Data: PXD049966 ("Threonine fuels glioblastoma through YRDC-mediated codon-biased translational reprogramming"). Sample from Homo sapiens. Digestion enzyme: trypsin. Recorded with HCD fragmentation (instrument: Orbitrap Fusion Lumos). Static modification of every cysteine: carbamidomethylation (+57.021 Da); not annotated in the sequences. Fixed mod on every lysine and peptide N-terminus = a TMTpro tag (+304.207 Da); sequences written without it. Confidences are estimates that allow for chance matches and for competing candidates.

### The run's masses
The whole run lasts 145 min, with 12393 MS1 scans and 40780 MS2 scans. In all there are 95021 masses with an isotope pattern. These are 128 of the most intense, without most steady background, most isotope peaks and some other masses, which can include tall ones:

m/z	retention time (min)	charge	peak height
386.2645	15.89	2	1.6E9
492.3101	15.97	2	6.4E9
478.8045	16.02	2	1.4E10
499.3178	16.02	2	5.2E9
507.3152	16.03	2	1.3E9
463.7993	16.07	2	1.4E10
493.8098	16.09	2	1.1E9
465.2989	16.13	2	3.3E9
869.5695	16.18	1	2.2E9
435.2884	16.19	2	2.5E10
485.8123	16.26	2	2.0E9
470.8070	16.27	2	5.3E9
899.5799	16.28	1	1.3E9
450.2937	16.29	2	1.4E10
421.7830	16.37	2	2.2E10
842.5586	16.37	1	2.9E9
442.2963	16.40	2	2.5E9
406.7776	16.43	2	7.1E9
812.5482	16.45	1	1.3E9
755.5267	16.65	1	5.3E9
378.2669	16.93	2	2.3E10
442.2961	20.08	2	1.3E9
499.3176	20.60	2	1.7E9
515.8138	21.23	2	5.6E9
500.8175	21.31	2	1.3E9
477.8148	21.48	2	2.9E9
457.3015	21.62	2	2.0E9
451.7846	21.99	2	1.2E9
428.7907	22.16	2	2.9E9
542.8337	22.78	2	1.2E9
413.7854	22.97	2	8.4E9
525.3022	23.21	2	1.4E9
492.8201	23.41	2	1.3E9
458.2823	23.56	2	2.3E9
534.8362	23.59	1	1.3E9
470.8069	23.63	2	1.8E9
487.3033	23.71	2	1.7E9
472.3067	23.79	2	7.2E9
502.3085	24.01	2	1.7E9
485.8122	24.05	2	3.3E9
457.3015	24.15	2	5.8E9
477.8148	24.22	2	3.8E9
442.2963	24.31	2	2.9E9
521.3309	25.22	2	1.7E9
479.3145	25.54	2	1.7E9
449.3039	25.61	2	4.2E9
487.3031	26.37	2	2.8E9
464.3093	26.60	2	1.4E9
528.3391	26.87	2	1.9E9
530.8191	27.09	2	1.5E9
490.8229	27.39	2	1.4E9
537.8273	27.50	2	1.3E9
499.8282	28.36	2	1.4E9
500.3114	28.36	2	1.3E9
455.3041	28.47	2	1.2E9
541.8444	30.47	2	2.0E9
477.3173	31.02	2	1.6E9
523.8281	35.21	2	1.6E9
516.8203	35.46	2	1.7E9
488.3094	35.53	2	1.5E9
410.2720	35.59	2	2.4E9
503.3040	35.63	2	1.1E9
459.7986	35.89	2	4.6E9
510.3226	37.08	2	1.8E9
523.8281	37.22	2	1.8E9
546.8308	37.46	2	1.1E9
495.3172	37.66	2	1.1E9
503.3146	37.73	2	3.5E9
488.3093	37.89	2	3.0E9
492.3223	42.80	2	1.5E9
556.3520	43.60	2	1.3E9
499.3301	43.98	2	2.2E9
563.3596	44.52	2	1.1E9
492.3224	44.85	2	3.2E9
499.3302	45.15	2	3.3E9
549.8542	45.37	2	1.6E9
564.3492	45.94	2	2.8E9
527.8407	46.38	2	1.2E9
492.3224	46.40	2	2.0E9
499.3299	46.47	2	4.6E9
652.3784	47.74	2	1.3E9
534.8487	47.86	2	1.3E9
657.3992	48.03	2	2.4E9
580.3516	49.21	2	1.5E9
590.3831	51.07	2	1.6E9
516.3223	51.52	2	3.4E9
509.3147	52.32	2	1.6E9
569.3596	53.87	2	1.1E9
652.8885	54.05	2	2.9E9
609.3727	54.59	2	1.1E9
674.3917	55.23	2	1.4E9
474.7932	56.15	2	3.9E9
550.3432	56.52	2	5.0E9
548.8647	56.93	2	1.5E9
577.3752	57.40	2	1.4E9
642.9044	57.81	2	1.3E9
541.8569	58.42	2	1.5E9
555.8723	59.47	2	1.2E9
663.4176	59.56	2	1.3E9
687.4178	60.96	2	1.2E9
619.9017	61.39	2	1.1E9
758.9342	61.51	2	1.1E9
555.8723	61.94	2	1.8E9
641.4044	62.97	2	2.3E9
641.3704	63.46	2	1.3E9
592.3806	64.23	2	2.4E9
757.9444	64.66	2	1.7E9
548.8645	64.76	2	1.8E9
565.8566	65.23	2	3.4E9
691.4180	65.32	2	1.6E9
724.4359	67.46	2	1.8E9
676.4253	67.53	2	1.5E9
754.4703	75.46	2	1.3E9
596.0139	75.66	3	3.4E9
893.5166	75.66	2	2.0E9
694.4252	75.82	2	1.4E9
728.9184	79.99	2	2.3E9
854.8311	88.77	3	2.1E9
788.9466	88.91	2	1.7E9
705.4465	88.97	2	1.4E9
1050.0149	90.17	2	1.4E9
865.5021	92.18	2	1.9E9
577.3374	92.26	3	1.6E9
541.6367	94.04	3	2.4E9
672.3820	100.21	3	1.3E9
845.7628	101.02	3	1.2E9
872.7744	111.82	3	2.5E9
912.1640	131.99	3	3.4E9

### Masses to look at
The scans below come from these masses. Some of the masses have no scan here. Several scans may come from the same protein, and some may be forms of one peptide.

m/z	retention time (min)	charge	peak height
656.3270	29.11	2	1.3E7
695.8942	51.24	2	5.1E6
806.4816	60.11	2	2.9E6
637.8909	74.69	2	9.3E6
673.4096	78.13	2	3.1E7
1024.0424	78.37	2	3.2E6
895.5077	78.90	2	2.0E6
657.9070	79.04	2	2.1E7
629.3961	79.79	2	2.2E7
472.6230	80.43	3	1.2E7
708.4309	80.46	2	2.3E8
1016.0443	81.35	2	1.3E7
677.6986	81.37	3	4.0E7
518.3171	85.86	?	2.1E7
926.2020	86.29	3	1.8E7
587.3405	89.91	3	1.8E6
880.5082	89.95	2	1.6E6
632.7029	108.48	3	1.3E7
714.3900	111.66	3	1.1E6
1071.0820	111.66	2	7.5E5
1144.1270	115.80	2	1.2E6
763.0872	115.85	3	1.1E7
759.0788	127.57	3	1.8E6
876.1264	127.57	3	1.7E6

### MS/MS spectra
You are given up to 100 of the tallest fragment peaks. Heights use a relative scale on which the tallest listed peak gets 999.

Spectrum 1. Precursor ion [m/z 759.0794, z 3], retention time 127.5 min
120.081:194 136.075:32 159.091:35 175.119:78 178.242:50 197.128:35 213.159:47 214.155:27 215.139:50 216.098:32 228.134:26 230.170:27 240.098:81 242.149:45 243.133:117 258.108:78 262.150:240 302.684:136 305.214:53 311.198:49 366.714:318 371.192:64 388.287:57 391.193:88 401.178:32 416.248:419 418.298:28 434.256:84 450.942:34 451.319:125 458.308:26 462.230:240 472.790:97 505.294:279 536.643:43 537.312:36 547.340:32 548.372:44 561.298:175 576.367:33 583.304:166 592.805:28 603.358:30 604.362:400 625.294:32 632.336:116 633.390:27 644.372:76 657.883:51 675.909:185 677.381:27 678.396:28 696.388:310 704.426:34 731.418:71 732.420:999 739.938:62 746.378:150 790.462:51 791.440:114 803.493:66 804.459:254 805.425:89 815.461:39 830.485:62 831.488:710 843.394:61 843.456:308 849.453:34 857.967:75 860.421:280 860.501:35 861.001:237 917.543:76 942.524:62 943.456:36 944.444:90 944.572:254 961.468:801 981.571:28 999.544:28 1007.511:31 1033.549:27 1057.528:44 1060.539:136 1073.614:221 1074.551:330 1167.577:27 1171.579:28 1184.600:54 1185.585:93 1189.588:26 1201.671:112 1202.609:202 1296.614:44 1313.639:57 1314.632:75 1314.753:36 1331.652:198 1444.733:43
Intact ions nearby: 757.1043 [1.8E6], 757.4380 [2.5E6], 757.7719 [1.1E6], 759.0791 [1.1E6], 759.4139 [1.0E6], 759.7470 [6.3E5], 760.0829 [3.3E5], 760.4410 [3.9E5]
Likeliest peptide: EAVQVLEQLTNNAVAESR (confidence 99%)
Interpreted peaks: y1 = 175.119; internal LT-H2O = 197.128; internal VL = 213.159; internal QL-CO = 214.155; internal LT = 215.139; internal TN = 216.098; internal VQ = 228.134; internal EQ-H2O = 240.098; internal QL = 242.149; internal LE = 243.133; internal EQ = 258.108; y2 = 262.150; tag ion = 305.214; internal LEQ = 371.192; y3 = 391.193; internal TNNA = 401.178; b1 = 434.256; y4 = 462.230; b2 = 505.294; y5 = 561.298; a3 = 576.367; y11-H2O++ = 592.805; b3 = 604.362; y6 = 632.336; a4 = 704.426; b4 = 732.420; y7 = 746.378; a5 = 803.493; b5 = 831.488; y8-NH3 = 843.394; y8 = 860.421; y9-H2O = 943.456; y9-NH3 = 944.444; b6 = 944.572; y9 = 961.468; y10-NH3 = 1057.528; b7 = 1073.614; y10 = 1074.551; y11-H2O = 1184.600; y11-NH3 = 1185.585; b8 = 1201.671; y11 = 1202.609; y12-H2O = 1313.639; y12-NH3 = 1314.632; b9 = 1314.753; y12 = 1331.652; y13 = 1444.733

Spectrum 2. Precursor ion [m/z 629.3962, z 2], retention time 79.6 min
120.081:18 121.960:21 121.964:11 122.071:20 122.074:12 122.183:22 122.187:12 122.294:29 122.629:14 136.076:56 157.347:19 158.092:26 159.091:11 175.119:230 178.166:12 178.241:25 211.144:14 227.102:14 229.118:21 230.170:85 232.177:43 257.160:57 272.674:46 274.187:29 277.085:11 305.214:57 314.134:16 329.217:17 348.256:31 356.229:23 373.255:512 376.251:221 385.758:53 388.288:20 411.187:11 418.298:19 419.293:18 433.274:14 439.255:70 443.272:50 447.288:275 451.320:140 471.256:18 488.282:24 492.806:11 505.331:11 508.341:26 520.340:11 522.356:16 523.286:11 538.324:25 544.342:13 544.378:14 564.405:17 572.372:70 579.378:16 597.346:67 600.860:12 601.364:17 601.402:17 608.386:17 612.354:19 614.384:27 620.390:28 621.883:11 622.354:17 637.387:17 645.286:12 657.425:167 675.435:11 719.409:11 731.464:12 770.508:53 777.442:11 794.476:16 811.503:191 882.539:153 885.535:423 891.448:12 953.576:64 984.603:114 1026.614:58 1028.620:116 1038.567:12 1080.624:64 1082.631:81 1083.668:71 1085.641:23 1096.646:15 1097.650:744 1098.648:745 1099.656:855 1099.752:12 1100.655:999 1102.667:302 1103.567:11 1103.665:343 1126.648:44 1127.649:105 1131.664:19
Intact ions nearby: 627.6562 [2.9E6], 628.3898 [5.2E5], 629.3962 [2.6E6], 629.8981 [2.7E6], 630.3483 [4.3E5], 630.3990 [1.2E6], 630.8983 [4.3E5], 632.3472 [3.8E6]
Likeliest peptide: AAPIIDVVR (confidence 99%)
Interpreted peaks: y1-NH3 = 158.092; y1 = 175.119; y2-NH3 = 257.160; y2 = 274.187; tag ion = 305.214; a1 = 348.256; y3-NH3 = 356.229; y3 = 373.255; b1 = 376.251; a2 = 419.293; internal PIID = 439.255; b2 = 447.288; y4-NH3 = 471.256; y4 = 488.282; internal PIIDV = 538.324; b3 = 544.342; y5 = 601.364; precursor-H2O++ = 620.390; internal PIIDVV = 637.387; b4 = 657.425; b5 = 770.508; y7-NH3 = 794.476; y7 = 811.503; y8 = 882.539; b6 = 885.535; b7 = 984.603; b8 = 1083.668

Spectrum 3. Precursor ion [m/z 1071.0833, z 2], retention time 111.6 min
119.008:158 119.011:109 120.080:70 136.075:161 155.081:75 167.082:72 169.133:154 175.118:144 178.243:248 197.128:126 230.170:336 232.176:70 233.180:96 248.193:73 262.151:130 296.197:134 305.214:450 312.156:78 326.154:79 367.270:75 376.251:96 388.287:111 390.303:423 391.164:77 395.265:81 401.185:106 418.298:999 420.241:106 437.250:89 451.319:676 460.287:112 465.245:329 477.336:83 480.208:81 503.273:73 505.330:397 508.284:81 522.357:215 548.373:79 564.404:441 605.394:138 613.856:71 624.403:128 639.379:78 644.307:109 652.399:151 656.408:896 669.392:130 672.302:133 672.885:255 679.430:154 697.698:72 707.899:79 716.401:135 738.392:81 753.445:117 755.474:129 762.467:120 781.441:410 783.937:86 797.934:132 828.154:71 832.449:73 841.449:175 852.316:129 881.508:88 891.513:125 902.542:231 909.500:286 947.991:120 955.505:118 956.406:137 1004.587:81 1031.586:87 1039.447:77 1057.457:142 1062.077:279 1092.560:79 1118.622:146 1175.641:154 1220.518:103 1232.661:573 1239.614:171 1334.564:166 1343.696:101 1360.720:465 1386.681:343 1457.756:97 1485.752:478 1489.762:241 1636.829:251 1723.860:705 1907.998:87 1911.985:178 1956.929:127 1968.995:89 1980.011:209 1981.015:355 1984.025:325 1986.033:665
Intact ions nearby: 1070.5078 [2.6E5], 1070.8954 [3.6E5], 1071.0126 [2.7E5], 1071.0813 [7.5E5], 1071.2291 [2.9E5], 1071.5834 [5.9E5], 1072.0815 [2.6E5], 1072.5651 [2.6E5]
Likeliest peptide: LSFEQGGSEFVPVVVSR (confidence 99%)
Interpreted peaks: imm F = 120.080; internal VP-CO = 169.133; y1 = 175.118; internal VP = 197.128; y2 = 262.151; internal VPV = 296.197; tag ion = 305.214; a1 = 390.303; internal VPVV = 395.265; b1 = 418.298; y4 = 460.287; a2 = 477.336; b2 = 505.330; a3 = 624.403; y6-NH3 = 639.379; b3 = 652.399; y6 = 656.408; a4 = 753.445; y7 = 755.474; b4 = 781.441; a5 = 881.508; y8 = 902.542; b5 = 909.500; y9 = 1031.586; precursor-H2O++ = 1062.077; b8-H2O = 1092.560; y10 = 1118.622; y11 = 1175.641; y12 = 1232.661; b9 = 1239.614; y13-NH3 = 1343.696; y13 = 1360.720; b10 = 1386.681; a11 = 1457.756; b11 = 1485.752; y14 = 1489.762; y15 = 1636.829; y16 = 1723.860

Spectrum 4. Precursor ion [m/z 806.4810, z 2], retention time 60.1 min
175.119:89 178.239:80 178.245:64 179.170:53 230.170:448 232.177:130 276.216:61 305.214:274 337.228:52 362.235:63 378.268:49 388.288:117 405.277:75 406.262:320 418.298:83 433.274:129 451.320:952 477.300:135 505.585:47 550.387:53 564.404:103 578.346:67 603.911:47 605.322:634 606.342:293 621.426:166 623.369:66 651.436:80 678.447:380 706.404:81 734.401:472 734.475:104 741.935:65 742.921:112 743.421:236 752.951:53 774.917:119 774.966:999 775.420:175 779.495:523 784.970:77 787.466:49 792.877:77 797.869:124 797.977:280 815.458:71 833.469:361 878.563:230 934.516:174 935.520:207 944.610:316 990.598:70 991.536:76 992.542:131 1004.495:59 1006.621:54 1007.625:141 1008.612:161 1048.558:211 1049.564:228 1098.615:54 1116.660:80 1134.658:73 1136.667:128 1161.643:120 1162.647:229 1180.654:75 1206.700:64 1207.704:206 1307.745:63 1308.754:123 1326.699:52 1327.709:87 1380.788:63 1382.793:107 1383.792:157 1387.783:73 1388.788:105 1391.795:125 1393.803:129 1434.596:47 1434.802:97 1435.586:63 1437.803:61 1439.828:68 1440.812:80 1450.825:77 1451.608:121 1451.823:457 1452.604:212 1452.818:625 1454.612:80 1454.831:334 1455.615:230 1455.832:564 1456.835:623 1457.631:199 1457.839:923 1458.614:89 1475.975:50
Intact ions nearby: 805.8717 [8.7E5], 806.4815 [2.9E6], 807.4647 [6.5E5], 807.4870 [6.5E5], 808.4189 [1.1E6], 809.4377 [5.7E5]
Likeliest peptide: TAEQVTGGIK (confidence 99%)
Interpreted peaks: tag ion = 305.214; a1 = 378.268; b1 = 406.262; y1 = 451.320; b2 = 477.300; y2 = 564.404; a3 = 578.346; b3 = 606.342; y3 = 621.426; y4 = 678.447; a4 = 706.404; b4 = 734.401; y5 = 779.495; b5-H2O = 815.458; b5 = 833.469; y6 = 878.563; b6 = 934.516; b6 isotope = 935.520; b7 = 991.536; y7 = 1006.621; b8 = 1048.558; b8 isotope = 1049.564; b9 = 1161.643; y9 = 1206.700

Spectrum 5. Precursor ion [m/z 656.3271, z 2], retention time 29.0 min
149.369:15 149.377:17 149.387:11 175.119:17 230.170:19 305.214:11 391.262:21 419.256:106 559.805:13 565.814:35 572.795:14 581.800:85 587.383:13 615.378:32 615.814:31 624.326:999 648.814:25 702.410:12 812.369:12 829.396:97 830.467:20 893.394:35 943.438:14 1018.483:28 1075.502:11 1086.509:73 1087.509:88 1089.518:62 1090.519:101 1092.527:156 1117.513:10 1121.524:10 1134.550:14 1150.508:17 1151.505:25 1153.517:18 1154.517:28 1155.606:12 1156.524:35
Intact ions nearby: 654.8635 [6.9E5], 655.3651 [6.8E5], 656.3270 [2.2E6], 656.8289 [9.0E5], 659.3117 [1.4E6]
Likeliest peptide: NPVSQCM(ox)R (confidence 90%)
Interpreted peaks: y1 = 175.119; tag ion = 305.214; a1 = 391.262; b1 = 419.256; a3 = 587.383; b3 = 615.378; precursor-CH4SO++ = 624.326; b4 = 702.410; y7-CH4SO = 829.396; b5 = 830.467; y7 = 893.394

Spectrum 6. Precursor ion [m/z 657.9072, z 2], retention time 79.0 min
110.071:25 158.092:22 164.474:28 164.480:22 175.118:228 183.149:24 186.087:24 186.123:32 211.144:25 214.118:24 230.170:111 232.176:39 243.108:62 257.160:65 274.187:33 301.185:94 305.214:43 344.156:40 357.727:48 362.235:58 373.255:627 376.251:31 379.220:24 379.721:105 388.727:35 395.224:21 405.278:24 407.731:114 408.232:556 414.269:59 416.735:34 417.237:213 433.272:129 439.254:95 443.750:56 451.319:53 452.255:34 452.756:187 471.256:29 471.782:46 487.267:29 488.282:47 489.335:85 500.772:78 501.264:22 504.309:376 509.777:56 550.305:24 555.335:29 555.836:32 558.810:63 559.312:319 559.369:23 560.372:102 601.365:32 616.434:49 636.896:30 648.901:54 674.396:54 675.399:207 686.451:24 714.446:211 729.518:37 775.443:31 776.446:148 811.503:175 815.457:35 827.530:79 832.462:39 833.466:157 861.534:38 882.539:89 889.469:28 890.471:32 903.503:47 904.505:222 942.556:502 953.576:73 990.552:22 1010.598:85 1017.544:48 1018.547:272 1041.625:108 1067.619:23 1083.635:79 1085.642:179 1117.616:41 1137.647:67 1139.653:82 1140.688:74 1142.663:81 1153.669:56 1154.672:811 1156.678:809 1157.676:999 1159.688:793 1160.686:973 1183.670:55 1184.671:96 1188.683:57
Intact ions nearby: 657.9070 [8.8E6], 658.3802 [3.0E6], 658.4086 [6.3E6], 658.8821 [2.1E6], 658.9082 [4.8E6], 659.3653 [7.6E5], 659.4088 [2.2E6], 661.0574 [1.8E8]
Relative to scan 2, this peptide measures about 57.02 Da heavier. Recurring here: scan 2's y1, y2, y3, y4, y7 and y8. Shifted by that mass: scan 2's b1 to 433.272 (b2 here), b2 to 504.309 (b3 here), b3 to 601.365 (b4 here), b4 to 714.446 (b5 here), b5 to 827.530 (b6 here).
Likeliest peptide: GAAPIIDVVR (confidence 99%)
Interpreted peaks: y1-NH3 = 158.092; y1 = 175.118; y2-NH3 = 257.160; y2 = 274.187; y5++ = 301.185; tag ion = 305.214; y6++ = 357.727; b1 = 362.235; y3 = 373.255; a2 = 405.278; b2 = 433.272; internal PIID = 439.254; y4-NH3 = 471.256; y4 = 488.282; b3 = 504.309; b4 = 601.365; precursor-H2O++ = 648.901; a5 = 686.451; b5 = 714.446; y7 = 811.503; b6 = 827.530; y8 = 882.539; b7 = 942.556; y9 = 953.576; b8 = 1041.625; b9 = 1140.688

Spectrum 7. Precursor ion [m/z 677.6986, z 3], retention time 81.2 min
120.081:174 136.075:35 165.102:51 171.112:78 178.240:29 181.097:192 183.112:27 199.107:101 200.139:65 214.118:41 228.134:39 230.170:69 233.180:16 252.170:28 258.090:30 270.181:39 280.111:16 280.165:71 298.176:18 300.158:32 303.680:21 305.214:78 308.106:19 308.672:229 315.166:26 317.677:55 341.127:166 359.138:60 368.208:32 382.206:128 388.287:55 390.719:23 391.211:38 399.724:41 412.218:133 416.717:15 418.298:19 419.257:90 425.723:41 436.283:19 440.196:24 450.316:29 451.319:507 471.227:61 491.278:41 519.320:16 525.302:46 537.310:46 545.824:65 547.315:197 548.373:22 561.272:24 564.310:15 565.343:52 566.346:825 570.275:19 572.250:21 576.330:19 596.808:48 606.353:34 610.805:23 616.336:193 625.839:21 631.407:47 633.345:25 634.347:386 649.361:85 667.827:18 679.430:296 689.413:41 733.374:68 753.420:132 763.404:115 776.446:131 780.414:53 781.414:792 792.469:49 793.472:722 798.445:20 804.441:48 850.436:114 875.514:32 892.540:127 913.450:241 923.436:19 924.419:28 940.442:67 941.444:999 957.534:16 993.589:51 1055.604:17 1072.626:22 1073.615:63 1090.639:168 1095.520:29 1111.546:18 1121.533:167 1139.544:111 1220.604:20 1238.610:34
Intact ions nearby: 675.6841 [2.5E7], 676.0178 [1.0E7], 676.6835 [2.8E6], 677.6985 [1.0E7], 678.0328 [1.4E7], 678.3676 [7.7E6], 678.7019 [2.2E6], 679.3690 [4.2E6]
Likeliest peptide: NQSFCPTVNLDK (confidence 99%)
Interpreted peaks: imm F = 120.081; internal PT-CO = 171.112; internal PT-H2O = 181.097; internal PT = 199.107; internal NL-CO = 200.139; internal VN = 214.118; internal NL = 228.134; internal CP = 258.090; internal FC-CO = 280.111; internal PTV-H2O = 280.165; internal PTV = 298.176; tag ion = 305.214; internal FC = 308.106; internal TVN = 315.166; internal CPT-H2O = 341.127; internal CPT = 359.138; internal PTVN = 412.218; b1 = 419.257; y1 = 451.319; a2 = 519.320; internal PTVNL = 525.302; y7-NH3++ = 537.310; y7++ = 545.824; b2 = 547.315; y2 = 566.346; a3 = 606.353; b3-H2O = 616.336; y8++ = 625.839; b3 = 634.347; y3 = 679.430; a4 = 753.420; b4-H2O = 763.404; y4-NH3 = 776.446; b4 = 781.414; y4 = 793.472; y5-NH3 = 875.514; y5 = 892.540; a5 = 913.450; b5-H2O = 923.436; b5-NH3 = 924.419; b5 = 941.444; y6 = 993.589; y7-H2O = 1072.626; y7-NH3 = 1073.615; y7 = 1090.639; a7 = 1111.546; b7-H2O = 1121.533; b7 = 1139.544; b8-H2O = 1220.604; b8 = 1238.610

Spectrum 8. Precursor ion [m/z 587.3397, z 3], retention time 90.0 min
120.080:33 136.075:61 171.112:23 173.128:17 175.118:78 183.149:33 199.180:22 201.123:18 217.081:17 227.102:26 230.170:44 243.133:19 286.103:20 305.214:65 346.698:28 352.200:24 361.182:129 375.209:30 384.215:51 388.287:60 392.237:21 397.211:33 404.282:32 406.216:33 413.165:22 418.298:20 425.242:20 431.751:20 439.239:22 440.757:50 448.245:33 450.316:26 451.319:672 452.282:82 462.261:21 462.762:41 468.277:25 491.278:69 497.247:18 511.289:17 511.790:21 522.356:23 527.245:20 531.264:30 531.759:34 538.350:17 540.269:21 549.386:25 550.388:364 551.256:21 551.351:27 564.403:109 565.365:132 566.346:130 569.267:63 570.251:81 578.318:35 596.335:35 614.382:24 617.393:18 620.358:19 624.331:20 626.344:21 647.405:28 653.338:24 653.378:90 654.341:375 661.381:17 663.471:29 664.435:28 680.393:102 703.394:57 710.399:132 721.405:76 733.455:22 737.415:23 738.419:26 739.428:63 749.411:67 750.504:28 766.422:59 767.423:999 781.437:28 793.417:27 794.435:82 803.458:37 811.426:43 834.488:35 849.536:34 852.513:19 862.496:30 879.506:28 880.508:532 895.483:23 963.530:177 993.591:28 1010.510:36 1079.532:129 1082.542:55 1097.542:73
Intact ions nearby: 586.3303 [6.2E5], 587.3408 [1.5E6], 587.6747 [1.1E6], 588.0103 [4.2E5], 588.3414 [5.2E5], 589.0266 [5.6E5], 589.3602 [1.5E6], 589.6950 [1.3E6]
Likeliest peptide: GEYILLGGSDK (confidence 99%)
Interpreted peaks: imm Y = 136.075; internal LG = 171.112; tag ion = 305.214; y4-H2O++ = 346.698; y5-H2O++ = 375.209; y5++ = 384.215; y6-H2O++ = 431.751; y6++ = 440.757; y1 = 451.319; b2 = 491.278; y2 = 566.346; a3 = 626.344; y3 = 653.378; b3 = 654.341; y4 = 710.399; a4 = 739.428; b4-H2O = 749.411; b4 = 767.423; a5 = 852.513; b5-H2O = 862.496; b5 = 880.508; b6 = 993.591

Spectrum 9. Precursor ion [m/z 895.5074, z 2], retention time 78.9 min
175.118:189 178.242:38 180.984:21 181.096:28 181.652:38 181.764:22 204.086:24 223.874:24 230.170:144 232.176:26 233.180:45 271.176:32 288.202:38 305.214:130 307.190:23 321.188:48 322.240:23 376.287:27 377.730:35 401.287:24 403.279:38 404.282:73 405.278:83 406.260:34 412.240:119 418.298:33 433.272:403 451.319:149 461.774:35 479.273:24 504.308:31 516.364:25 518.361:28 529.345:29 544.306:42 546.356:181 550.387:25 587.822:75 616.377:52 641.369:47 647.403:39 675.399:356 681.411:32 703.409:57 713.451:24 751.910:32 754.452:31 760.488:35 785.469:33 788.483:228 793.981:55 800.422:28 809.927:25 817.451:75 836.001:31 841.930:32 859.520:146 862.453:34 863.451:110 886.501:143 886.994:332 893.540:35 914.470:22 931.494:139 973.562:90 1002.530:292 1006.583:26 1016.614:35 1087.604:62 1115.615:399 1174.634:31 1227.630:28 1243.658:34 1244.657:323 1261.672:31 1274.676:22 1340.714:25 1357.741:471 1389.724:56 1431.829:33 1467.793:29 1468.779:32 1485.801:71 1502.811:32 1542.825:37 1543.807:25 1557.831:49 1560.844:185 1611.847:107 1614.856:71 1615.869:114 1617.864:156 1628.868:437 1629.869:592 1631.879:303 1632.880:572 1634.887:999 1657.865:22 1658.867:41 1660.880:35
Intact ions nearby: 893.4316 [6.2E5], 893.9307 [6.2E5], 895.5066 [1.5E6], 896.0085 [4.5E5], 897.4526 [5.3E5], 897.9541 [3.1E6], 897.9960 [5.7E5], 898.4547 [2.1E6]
Likeliest peptide: QLEIANNSSQILR (confidence 99%)
Interpreted peaks: y1 = 175.118; y2-NH3 = 271.176; y2 = 288.202; tag ion = 305.214; y3 = 401.287; a1 = 405.278; b1 = 433.272; a2 = 518.361; y4 = 529.345; b2 = 546.356; y5 = 616.377; a3 = 647.403; b3 = 675.399; y6 = 703.409; a4 = 760.488; b4 = 788.483; y7-NH3 = 800.422; y7 = 817.451; b5 = 859.520; precursor-H2O++ = 886.501; precursor-NH3++ = 886.994; y8-NH3 = 914.470; y8 = 931.494; b6 = 973.562; y9 = 1002.530; b7 = 1087.604; y10 = 1115.615; b8 = 1174.634; y11-NH3 = 1227.630; b9-H2O = 1243.658; y11 = 1244.657; b9 = 1261.672; y12-NH3 = 1340.714; y12 = 1357.741; b10 = 1389.724; b11 = 1502.811

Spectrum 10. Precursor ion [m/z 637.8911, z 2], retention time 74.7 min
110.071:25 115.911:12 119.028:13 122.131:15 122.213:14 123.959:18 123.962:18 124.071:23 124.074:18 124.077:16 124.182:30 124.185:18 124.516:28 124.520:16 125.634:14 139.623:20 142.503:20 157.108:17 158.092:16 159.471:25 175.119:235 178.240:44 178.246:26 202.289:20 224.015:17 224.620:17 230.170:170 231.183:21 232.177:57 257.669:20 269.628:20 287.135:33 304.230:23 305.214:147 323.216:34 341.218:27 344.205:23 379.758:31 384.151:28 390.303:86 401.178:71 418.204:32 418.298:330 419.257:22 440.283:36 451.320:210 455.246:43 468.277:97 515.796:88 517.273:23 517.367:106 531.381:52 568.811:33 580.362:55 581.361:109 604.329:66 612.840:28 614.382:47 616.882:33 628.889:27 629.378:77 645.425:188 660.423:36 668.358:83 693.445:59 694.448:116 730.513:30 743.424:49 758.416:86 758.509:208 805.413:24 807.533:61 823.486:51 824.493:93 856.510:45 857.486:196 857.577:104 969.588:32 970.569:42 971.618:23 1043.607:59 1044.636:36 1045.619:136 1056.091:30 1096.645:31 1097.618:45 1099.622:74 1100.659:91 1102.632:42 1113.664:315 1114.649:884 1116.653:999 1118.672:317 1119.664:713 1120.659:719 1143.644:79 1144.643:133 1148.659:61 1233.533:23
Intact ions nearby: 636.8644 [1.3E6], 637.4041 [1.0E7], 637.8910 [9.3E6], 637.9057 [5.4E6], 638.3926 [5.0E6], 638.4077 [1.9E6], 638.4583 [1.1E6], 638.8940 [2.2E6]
Likeliest peptide: IVQLVNER (confidence 99%)
Interpreted peaks: y1-H2O = 157.108; y1-NH3 = 158.092; y1 = 175.119; y2-NH3 = 287.135; tag ion = 305.214; internal VQL = 341.218; a1 = 390.303; y3-NH3 = 401.178; y3 = 418.204; b1 = 418.298; internal VQLV = 440.283; y4 = 517.273; b2 = 517.367; precursor-H2O++ = 628.889; precursor-NH3++ = 629.378; b3 = 645.425; a4 = 730.513; y6 = 758.416; b4 = 758.509; y7 = 857.486; b5 = 857.577; b6 = 971.618; b7 = 1100.659

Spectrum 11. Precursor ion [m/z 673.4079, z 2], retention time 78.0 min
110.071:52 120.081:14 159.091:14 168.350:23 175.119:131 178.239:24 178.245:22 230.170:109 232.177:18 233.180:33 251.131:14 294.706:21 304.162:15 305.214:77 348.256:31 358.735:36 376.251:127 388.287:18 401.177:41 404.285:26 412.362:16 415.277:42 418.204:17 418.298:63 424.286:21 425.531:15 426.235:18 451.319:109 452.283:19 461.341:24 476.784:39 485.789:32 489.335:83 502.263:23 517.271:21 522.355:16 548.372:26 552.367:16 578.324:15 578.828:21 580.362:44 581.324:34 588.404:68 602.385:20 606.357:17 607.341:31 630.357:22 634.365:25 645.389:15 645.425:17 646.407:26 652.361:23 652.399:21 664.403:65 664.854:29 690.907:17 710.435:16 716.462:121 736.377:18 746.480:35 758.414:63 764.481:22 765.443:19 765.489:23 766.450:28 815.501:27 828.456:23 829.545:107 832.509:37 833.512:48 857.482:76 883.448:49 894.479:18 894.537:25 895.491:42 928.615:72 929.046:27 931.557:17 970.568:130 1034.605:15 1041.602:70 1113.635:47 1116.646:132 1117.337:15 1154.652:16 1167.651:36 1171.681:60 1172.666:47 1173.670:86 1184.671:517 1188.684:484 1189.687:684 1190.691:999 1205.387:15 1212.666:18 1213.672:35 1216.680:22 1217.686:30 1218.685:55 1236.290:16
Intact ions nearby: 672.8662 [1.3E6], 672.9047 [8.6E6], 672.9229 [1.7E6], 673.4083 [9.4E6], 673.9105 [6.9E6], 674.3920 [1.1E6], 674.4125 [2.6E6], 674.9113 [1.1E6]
Compared with scan 10, this peptide measures about 71.03 Da heavier. The peaks in common include scan 10's y1, y3, y4, y6 and y7. Shifted by that mass: that scan's b1 to 489.335 (b2 here), b2 to 588.404 (b3 here), b3 to 716.462 (b4 here), b4 to 829.545 (b5 here), b5 to 928.615 (b6 here).
Likeliest peptide: AIVQLVNER (confidence 99%)
Interpreted peaks: y1 = 175.119; y2 = 304.162; tag ion = 305.214; a1 = 348.256; b1 = 376.251; y3-NH3 = 401.177; y3 = 418.204; a2 = 461.341; y8-H2O++ = 476.784; y8++ = 485.789; b2 = 489.335; y4 = 517.271; b3 = 588.404; y5 = 630.357; precursor-H2O++ = 664.403; b4 = 716.462; y6 = 758.414; b5 = 829.545; y7 = 857.482; b6 = 928.615; y8 = 970.568

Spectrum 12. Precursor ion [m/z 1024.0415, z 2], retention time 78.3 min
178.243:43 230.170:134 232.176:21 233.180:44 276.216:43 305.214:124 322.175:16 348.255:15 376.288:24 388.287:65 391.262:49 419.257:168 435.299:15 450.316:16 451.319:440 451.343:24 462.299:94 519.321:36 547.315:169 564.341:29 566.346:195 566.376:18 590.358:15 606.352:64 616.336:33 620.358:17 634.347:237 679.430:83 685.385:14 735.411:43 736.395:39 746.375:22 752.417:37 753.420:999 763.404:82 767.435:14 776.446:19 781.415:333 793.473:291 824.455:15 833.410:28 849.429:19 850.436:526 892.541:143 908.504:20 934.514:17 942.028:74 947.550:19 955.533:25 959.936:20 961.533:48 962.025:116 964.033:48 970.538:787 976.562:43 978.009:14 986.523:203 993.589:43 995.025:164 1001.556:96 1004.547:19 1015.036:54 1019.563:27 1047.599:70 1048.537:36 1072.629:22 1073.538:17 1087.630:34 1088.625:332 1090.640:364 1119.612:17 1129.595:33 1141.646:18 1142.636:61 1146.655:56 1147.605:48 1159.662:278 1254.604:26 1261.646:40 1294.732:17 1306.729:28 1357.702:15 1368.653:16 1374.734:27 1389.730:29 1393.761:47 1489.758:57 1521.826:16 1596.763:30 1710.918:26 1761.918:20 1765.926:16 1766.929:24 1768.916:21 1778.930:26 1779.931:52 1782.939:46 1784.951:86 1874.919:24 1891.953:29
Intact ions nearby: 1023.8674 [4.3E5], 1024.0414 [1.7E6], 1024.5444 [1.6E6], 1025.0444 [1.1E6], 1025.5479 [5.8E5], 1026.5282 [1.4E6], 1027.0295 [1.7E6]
Against scan 7, this peptide measures about 15.99 Da heavier. Recurring here: that scan's b3, b4, y1, y2, y3, y4, y5 and y6. Moved by the same mass: that scan's b8 to 1254.604.
Likeliest peptide: NQSFCP(ox)TVNLDK (confidence 75%)
Interpreted peaks: tag ion = 305.214; a1 = 391.262; b1 = 419.257; y1 = 451.319; a2 = 519.321; b2 = 547.315; y2 = 566.346; a3 = 606.352; b3-H2O = 616.336; b3 = 634.347; y3 = 679.430; a4 = 753.420; b4-H2O = 763.404; y4-NH3 = 776.446; b4 = 781.415; y4 = 793.473; y5 = 892.541; y6-NH3 = 976.562; y6 = 993.589; precursor-H2O++ = 1015.036; y7-H2O = 1088.625; b8 = 1254.604; b9 = 1368.653; b11 = 1596.763

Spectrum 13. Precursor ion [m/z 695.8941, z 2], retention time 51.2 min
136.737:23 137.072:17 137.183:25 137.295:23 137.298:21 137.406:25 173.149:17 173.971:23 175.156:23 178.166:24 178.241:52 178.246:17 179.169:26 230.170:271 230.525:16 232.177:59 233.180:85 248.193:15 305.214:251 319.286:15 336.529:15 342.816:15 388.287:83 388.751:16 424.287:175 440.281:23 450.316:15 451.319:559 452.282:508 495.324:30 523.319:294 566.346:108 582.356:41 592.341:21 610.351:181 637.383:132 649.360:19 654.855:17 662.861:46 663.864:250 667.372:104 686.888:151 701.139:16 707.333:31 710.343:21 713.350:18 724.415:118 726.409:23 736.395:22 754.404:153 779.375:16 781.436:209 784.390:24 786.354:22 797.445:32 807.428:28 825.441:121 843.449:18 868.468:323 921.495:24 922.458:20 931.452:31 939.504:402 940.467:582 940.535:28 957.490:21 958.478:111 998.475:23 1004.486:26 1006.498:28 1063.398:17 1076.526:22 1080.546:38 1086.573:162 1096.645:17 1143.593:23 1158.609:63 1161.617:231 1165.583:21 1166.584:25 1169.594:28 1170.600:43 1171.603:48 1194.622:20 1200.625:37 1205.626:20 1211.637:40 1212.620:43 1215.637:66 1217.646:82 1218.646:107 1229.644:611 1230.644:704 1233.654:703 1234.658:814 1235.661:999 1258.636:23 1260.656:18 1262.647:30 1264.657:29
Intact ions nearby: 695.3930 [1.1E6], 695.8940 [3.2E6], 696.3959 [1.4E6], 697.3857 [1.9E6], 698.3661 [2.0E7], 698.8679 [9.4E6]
Likeliest peptide: FASGSADK (confidence 99%)
Interpreted peaks: tag ion = 305.214; a1 = 424.287; y1 = 451.319; b1 = 452.282; a2 = 495.324; b2 = 523.319; y2 = 566.346; a3 = 582.356; b3-H2O = 592.341; b3 = 610.351; y3 = 637.383; b4-H2O = 649.360; b4 = 667.372; precursor-H2O++ = 686.888; y4 = 724.415; a5 = 726.409; b5-H2O = 736.395; b5 = 754.404; y5 = 781.436; a6 = 797.445; b6-H2O = 807.428; b6 = 825.441; y6 = 868.468; y7-H2O = 921.495; b7-H2O = 922.458; y7 = 939.504; b7 = 940.467

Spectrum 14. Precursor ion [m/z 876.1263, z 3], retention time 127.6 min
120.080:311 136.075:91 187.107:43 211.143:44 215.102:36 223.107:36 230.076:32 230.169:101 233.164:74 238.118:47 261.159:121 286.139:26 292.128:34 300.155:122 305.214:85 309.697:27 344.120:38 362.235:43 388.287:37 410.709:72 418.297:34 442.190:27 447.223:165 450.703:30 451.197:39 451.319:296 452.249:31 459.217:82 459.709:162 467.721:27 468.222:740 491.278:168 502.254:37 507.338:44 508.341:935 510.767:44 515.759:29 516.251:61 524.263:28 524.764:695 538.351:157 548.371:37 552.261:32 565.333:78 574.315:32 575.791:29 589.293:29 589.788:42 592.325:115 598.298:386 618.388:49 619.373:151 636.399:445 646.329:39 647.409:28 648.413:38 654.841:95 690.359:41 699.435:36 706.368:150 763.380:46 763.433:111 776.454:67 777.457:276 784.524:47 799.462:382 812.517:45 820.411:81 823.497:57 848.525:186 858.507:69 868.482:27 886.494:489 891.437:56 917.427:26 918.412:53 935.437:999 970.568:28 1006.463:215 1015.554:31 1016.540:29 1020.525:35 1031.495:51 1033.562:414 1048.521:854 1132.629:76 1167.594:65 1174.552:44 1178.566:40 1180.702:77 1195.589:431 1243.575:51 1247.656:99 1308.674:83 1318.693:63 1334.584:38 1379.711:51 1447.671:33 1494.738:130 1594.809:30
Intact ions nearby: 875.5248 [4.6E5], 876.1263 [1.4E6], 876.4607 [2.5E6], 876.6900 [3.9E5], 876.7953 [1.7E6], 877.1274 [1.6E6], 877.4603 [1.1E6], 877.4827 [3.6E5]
Likeliest peptide: GETNNDLFLADVFSYQGK (confidence 99%)
Interpreted peaks: imm F = 120.080; imm Y = 136.075; internal DV-CO = 187.107; internal DV = 215.102; internal ND = 230.076; internal LF-CO = 233.164; internal LF = 261.159; internal ADV = 286.139; internal YQ = 292.128; internal LAD = 300.155; tag ion = 305.214; internal NND = 344.120; b1 = 362.235; internal FLAD = 447.223; y1 = 451.319; b2 = 491.278; y2 = 508.341; b3-H2O = 574.315; b3 = 592.325; y3-H2O = 618.388; y3-NH3 = 619.373; y3 = 636.399; b4 = 706.368; y4 = 799.462; b5 = 820.411; y5-H2O = 868.482; y5 = 886.494; b6-H2O = 917.427; b6-NH3 = 918.412; b6 = 935.437; y6-H2O = 1015.554; y6-NH3 = 1016.540; a7 = 1020.525; b7-NH3 = 1031.495; y6 = 1033.562; b7 = 1048.521; y7 = 1132.629; a8 = 1167.594; b8-NH3 = 1178.566; b8 = 1195.589; y8 = 1247.656; b9 = 1308.674; y9 = 1318.693; b10 = 1379.711; b11 = 1494.738

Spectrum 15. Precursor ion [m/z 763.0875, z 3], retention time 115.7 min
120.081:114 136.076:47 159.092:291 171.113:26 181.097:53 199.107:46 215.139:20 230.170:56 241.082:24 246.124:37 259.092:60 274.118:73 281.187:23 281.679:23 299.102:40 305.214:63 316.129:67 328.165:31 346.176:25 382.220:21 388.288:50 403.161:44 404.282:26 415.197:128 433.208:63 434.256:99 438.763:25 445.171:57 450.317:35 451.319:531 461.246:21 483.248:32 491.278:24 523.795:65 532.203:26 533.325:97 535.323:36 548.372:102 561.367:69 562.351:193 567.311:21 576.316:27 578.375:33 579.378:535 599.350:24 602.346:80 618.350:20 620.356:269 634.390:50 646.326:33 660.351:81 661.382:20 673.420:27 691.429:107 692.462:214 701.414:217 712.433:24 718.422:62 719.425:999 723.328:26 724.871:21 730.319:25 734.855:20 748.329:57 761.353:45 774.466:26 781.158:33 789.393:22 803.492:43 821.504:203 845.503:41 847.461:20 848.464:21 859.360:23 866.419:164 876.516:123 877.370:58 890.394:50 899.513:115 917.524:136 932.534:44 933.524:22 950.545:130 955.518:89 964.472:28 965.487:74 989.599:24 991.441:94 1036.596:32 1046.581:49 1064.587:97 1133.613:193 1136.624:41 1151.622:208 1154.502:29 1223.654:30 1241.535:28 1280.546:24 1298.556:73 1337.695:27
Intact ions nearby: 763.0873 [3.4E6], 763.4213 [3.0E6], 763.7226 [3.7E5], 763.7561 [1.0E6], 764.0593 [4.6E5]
Likeliest peptide: EVSVPTFSWEEIQK (confidence 99%)
Interpreted peaks: imm F = 120.081; imm W = 159.092; internal PT-CO = 171.113; internal PT-H2O = 181.097; internal PT = 199.107; internal EE-H2O = 241.082; internal SW-CO = 246.124; internal EE = 259.092; internal SW = 274.118; y2-NH3++ = 281.679; tag ion = 305.214; internal WE = 316.129; internal PTF-H2O = 328.165; internal PTF = 346.176; internal SWE = 403.161; internal PTFS = 433.208; b1 = 434.256; internal WEE = 445.171; y1 = 451.319; internal SWEE = 532.203; b2 = 533.325; y2-H2O = 561.367; y2-NH3 = 562.351; y2 = 579.378; b3-H2O = 602.346; b3 = 620.356; a4 = 691.429; y3 = 692.462; b4-H2O = 701.414; b4 = 719.425; internal PTFSWE = 748.329; y4-H2O = 803.492; y4 = 821.504; b6-H2O = 899.513; b6 = 917.524; y5-H2O = 932.534; y5-NH3 = 933.524; y5 = 950.545; a7 = 1036.596; b7-H2O = 1046.581; b7 = 1064.587; b8-H2O = 1133.613; y6 = 1136.624; b8 = 1151.622; y7 = 1223.654; b9 = 1337.695

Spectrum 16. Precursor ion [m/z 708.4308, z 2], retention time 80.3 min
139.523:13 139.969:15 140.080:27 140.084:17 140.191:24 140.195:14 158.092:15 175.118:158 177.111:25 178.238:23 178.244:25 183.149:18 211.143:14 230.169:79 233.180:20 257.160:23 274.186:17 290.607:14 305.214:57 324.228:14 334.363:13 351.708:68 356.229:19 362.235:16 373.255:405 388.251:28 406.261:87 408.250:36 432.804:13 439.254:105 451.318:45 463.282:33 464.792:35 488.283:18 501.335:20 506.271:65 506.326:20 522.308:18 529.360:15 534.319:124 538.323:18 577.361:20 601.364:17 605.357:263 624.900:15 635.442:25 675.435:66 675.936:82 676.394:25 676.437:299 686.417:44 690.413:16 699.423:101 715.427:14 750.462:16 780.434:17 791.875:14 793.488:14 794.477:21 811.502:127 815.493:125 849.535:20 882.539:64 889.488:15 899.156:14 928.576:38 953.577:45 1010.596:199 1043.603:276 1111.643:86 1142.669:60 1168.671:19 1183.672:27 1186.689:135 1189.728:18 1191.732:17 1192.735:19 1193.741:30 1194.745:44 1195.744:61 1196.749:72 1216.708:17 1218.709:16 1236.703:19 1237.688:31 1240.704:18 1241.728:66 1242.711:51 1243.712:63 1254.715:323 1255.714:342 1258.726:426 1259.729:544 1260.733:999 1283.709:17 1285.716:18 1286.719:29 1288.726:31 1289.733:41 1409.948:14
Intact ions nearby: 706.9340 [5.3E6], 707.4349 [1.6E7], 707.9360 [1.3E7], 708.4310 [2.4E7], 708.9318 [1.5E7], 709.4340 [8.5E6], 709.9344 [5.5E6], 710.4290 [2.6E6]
Against scan 6, this peptide measures about 101.05 Da heavier. Recurring here: scan 6's y1, y2, y3, y4, y7, y8 and y9. Shifted by that mass: that scan's b1 to 463.282 (b2 here), b2 to 534.319 (b3 here), b3 to 605.357 (b4 here), b5 to 815.493 (b6 here), b6 to 928.576 (b7 here).
Likeliest peptide: TGAAPIIDVVR (confidence 99%)
Interpreted peaks: y1-NH3 = 158.092; y1 = 175.118; y2-NH3 = 257.160; y2 = 274.186; tag ion = 305.214; internal PII = 324.228; y3-NH3 = 356.229; y3 = 373.255; b1 = 406.261; internal PIID = 439.254; b2 = 463.282; y4 = 488.283; a3 = 506.326; b3 = 534.319; internal PIIDV = 538.323; a4 = 577.361; y5 = 601.364; b4 = 605.357; precursor-H2O++ = 699.423; y7-H2O = 793.488; y7-NH3 = 794.477; y7 = 811.502; b6 = 815.493; y8 = 882.539; b7 = 928.576; y9 = 953.577; y10 = 1010.596; b8 = 1043.603; b9 = 1142.669; b10 = 1241.728

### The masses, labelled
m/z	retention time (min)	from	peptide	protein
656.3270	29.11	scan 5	NPVSQCM(ox)R	TARDBP
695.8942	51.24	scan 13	FASGSADK	IFT122
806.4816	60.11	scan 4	TAEQVTGGIK	PAFAH1B3
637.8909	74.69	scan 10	IVQLVNER	PAFAH1B3
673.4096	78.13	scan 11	AIVQLVNER	PAFAH1B3
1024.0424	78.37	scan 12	NQSFCP(ox)TVNLDK (uncertain)	RPL27A, if the peptide is right
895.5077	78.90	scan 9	QLEIANNSSQILR	IFT122
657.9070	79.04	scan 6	GAAPIIDVVR	RPL27A
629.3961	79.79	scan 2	AAPIIDVVR	RPL27A
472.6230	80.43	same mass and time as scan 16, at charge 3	TGAAPIIDVVR	RPL27A
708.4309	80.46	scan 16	TGAAPIIDVVR	RPL27A
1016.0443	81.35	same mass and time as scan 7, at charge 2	NQSFCPTVNLDK	RPL27A
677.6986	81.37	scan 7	NQSFCPTVNLDK	RPL27A
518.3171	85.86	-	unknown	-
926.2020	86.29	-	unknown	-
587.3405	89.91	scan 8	GEYILLGGSDK	IFT122
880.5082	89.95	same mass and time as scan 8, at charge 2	GEYILLGGSDK	IFT122
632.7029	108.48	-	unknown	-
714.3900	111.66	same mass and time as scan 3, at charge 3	LSFEQGGSEFVPVVVSR	IFT122
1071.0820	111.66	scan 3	LSFEQGGSEFVPVVVSR	IFT122
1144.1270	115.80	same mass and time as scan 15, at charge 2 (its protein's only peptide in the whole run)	EVSVPTFSWEEIQK	FADS2 (rests on one peptide)
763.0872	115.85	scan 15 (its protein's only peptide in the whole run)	EVSVPTFSWEEIQK	FADS2 (rests on one peptide)
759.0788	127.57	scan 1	EAVQVLEQLTNNAVAESR	IFT122
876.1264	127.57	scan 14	GETNNDLFLADVFSYQGK	IFT122

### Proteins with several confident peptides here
- Scans 1, 3, 8, 9, 13 and 14: 6 peptides of Intraflagellar transport protein 122 homolog (IFT122, Q9HBG6). These scans cover residues 68-75, 292-302, 688-705, 893-910, 1124-1136 and 1154-1170 of its 1241 residues.
- Scans 2, 6, 7 and 16: 4 peptides of Large ribosomal subunit protein uL15 (RPL27A, P46776). These scans cover residues 66-77 and 95-105 of its 148 residues. Scan 12 may belong here too.
- Scans 4, 10 and 11: 3 peptides of Platelet-activating factor acetylhydrolase IB subunit alpha1 (PAFAH1B3, Q15102). These scans cover residues 109-127 of its 231 residues.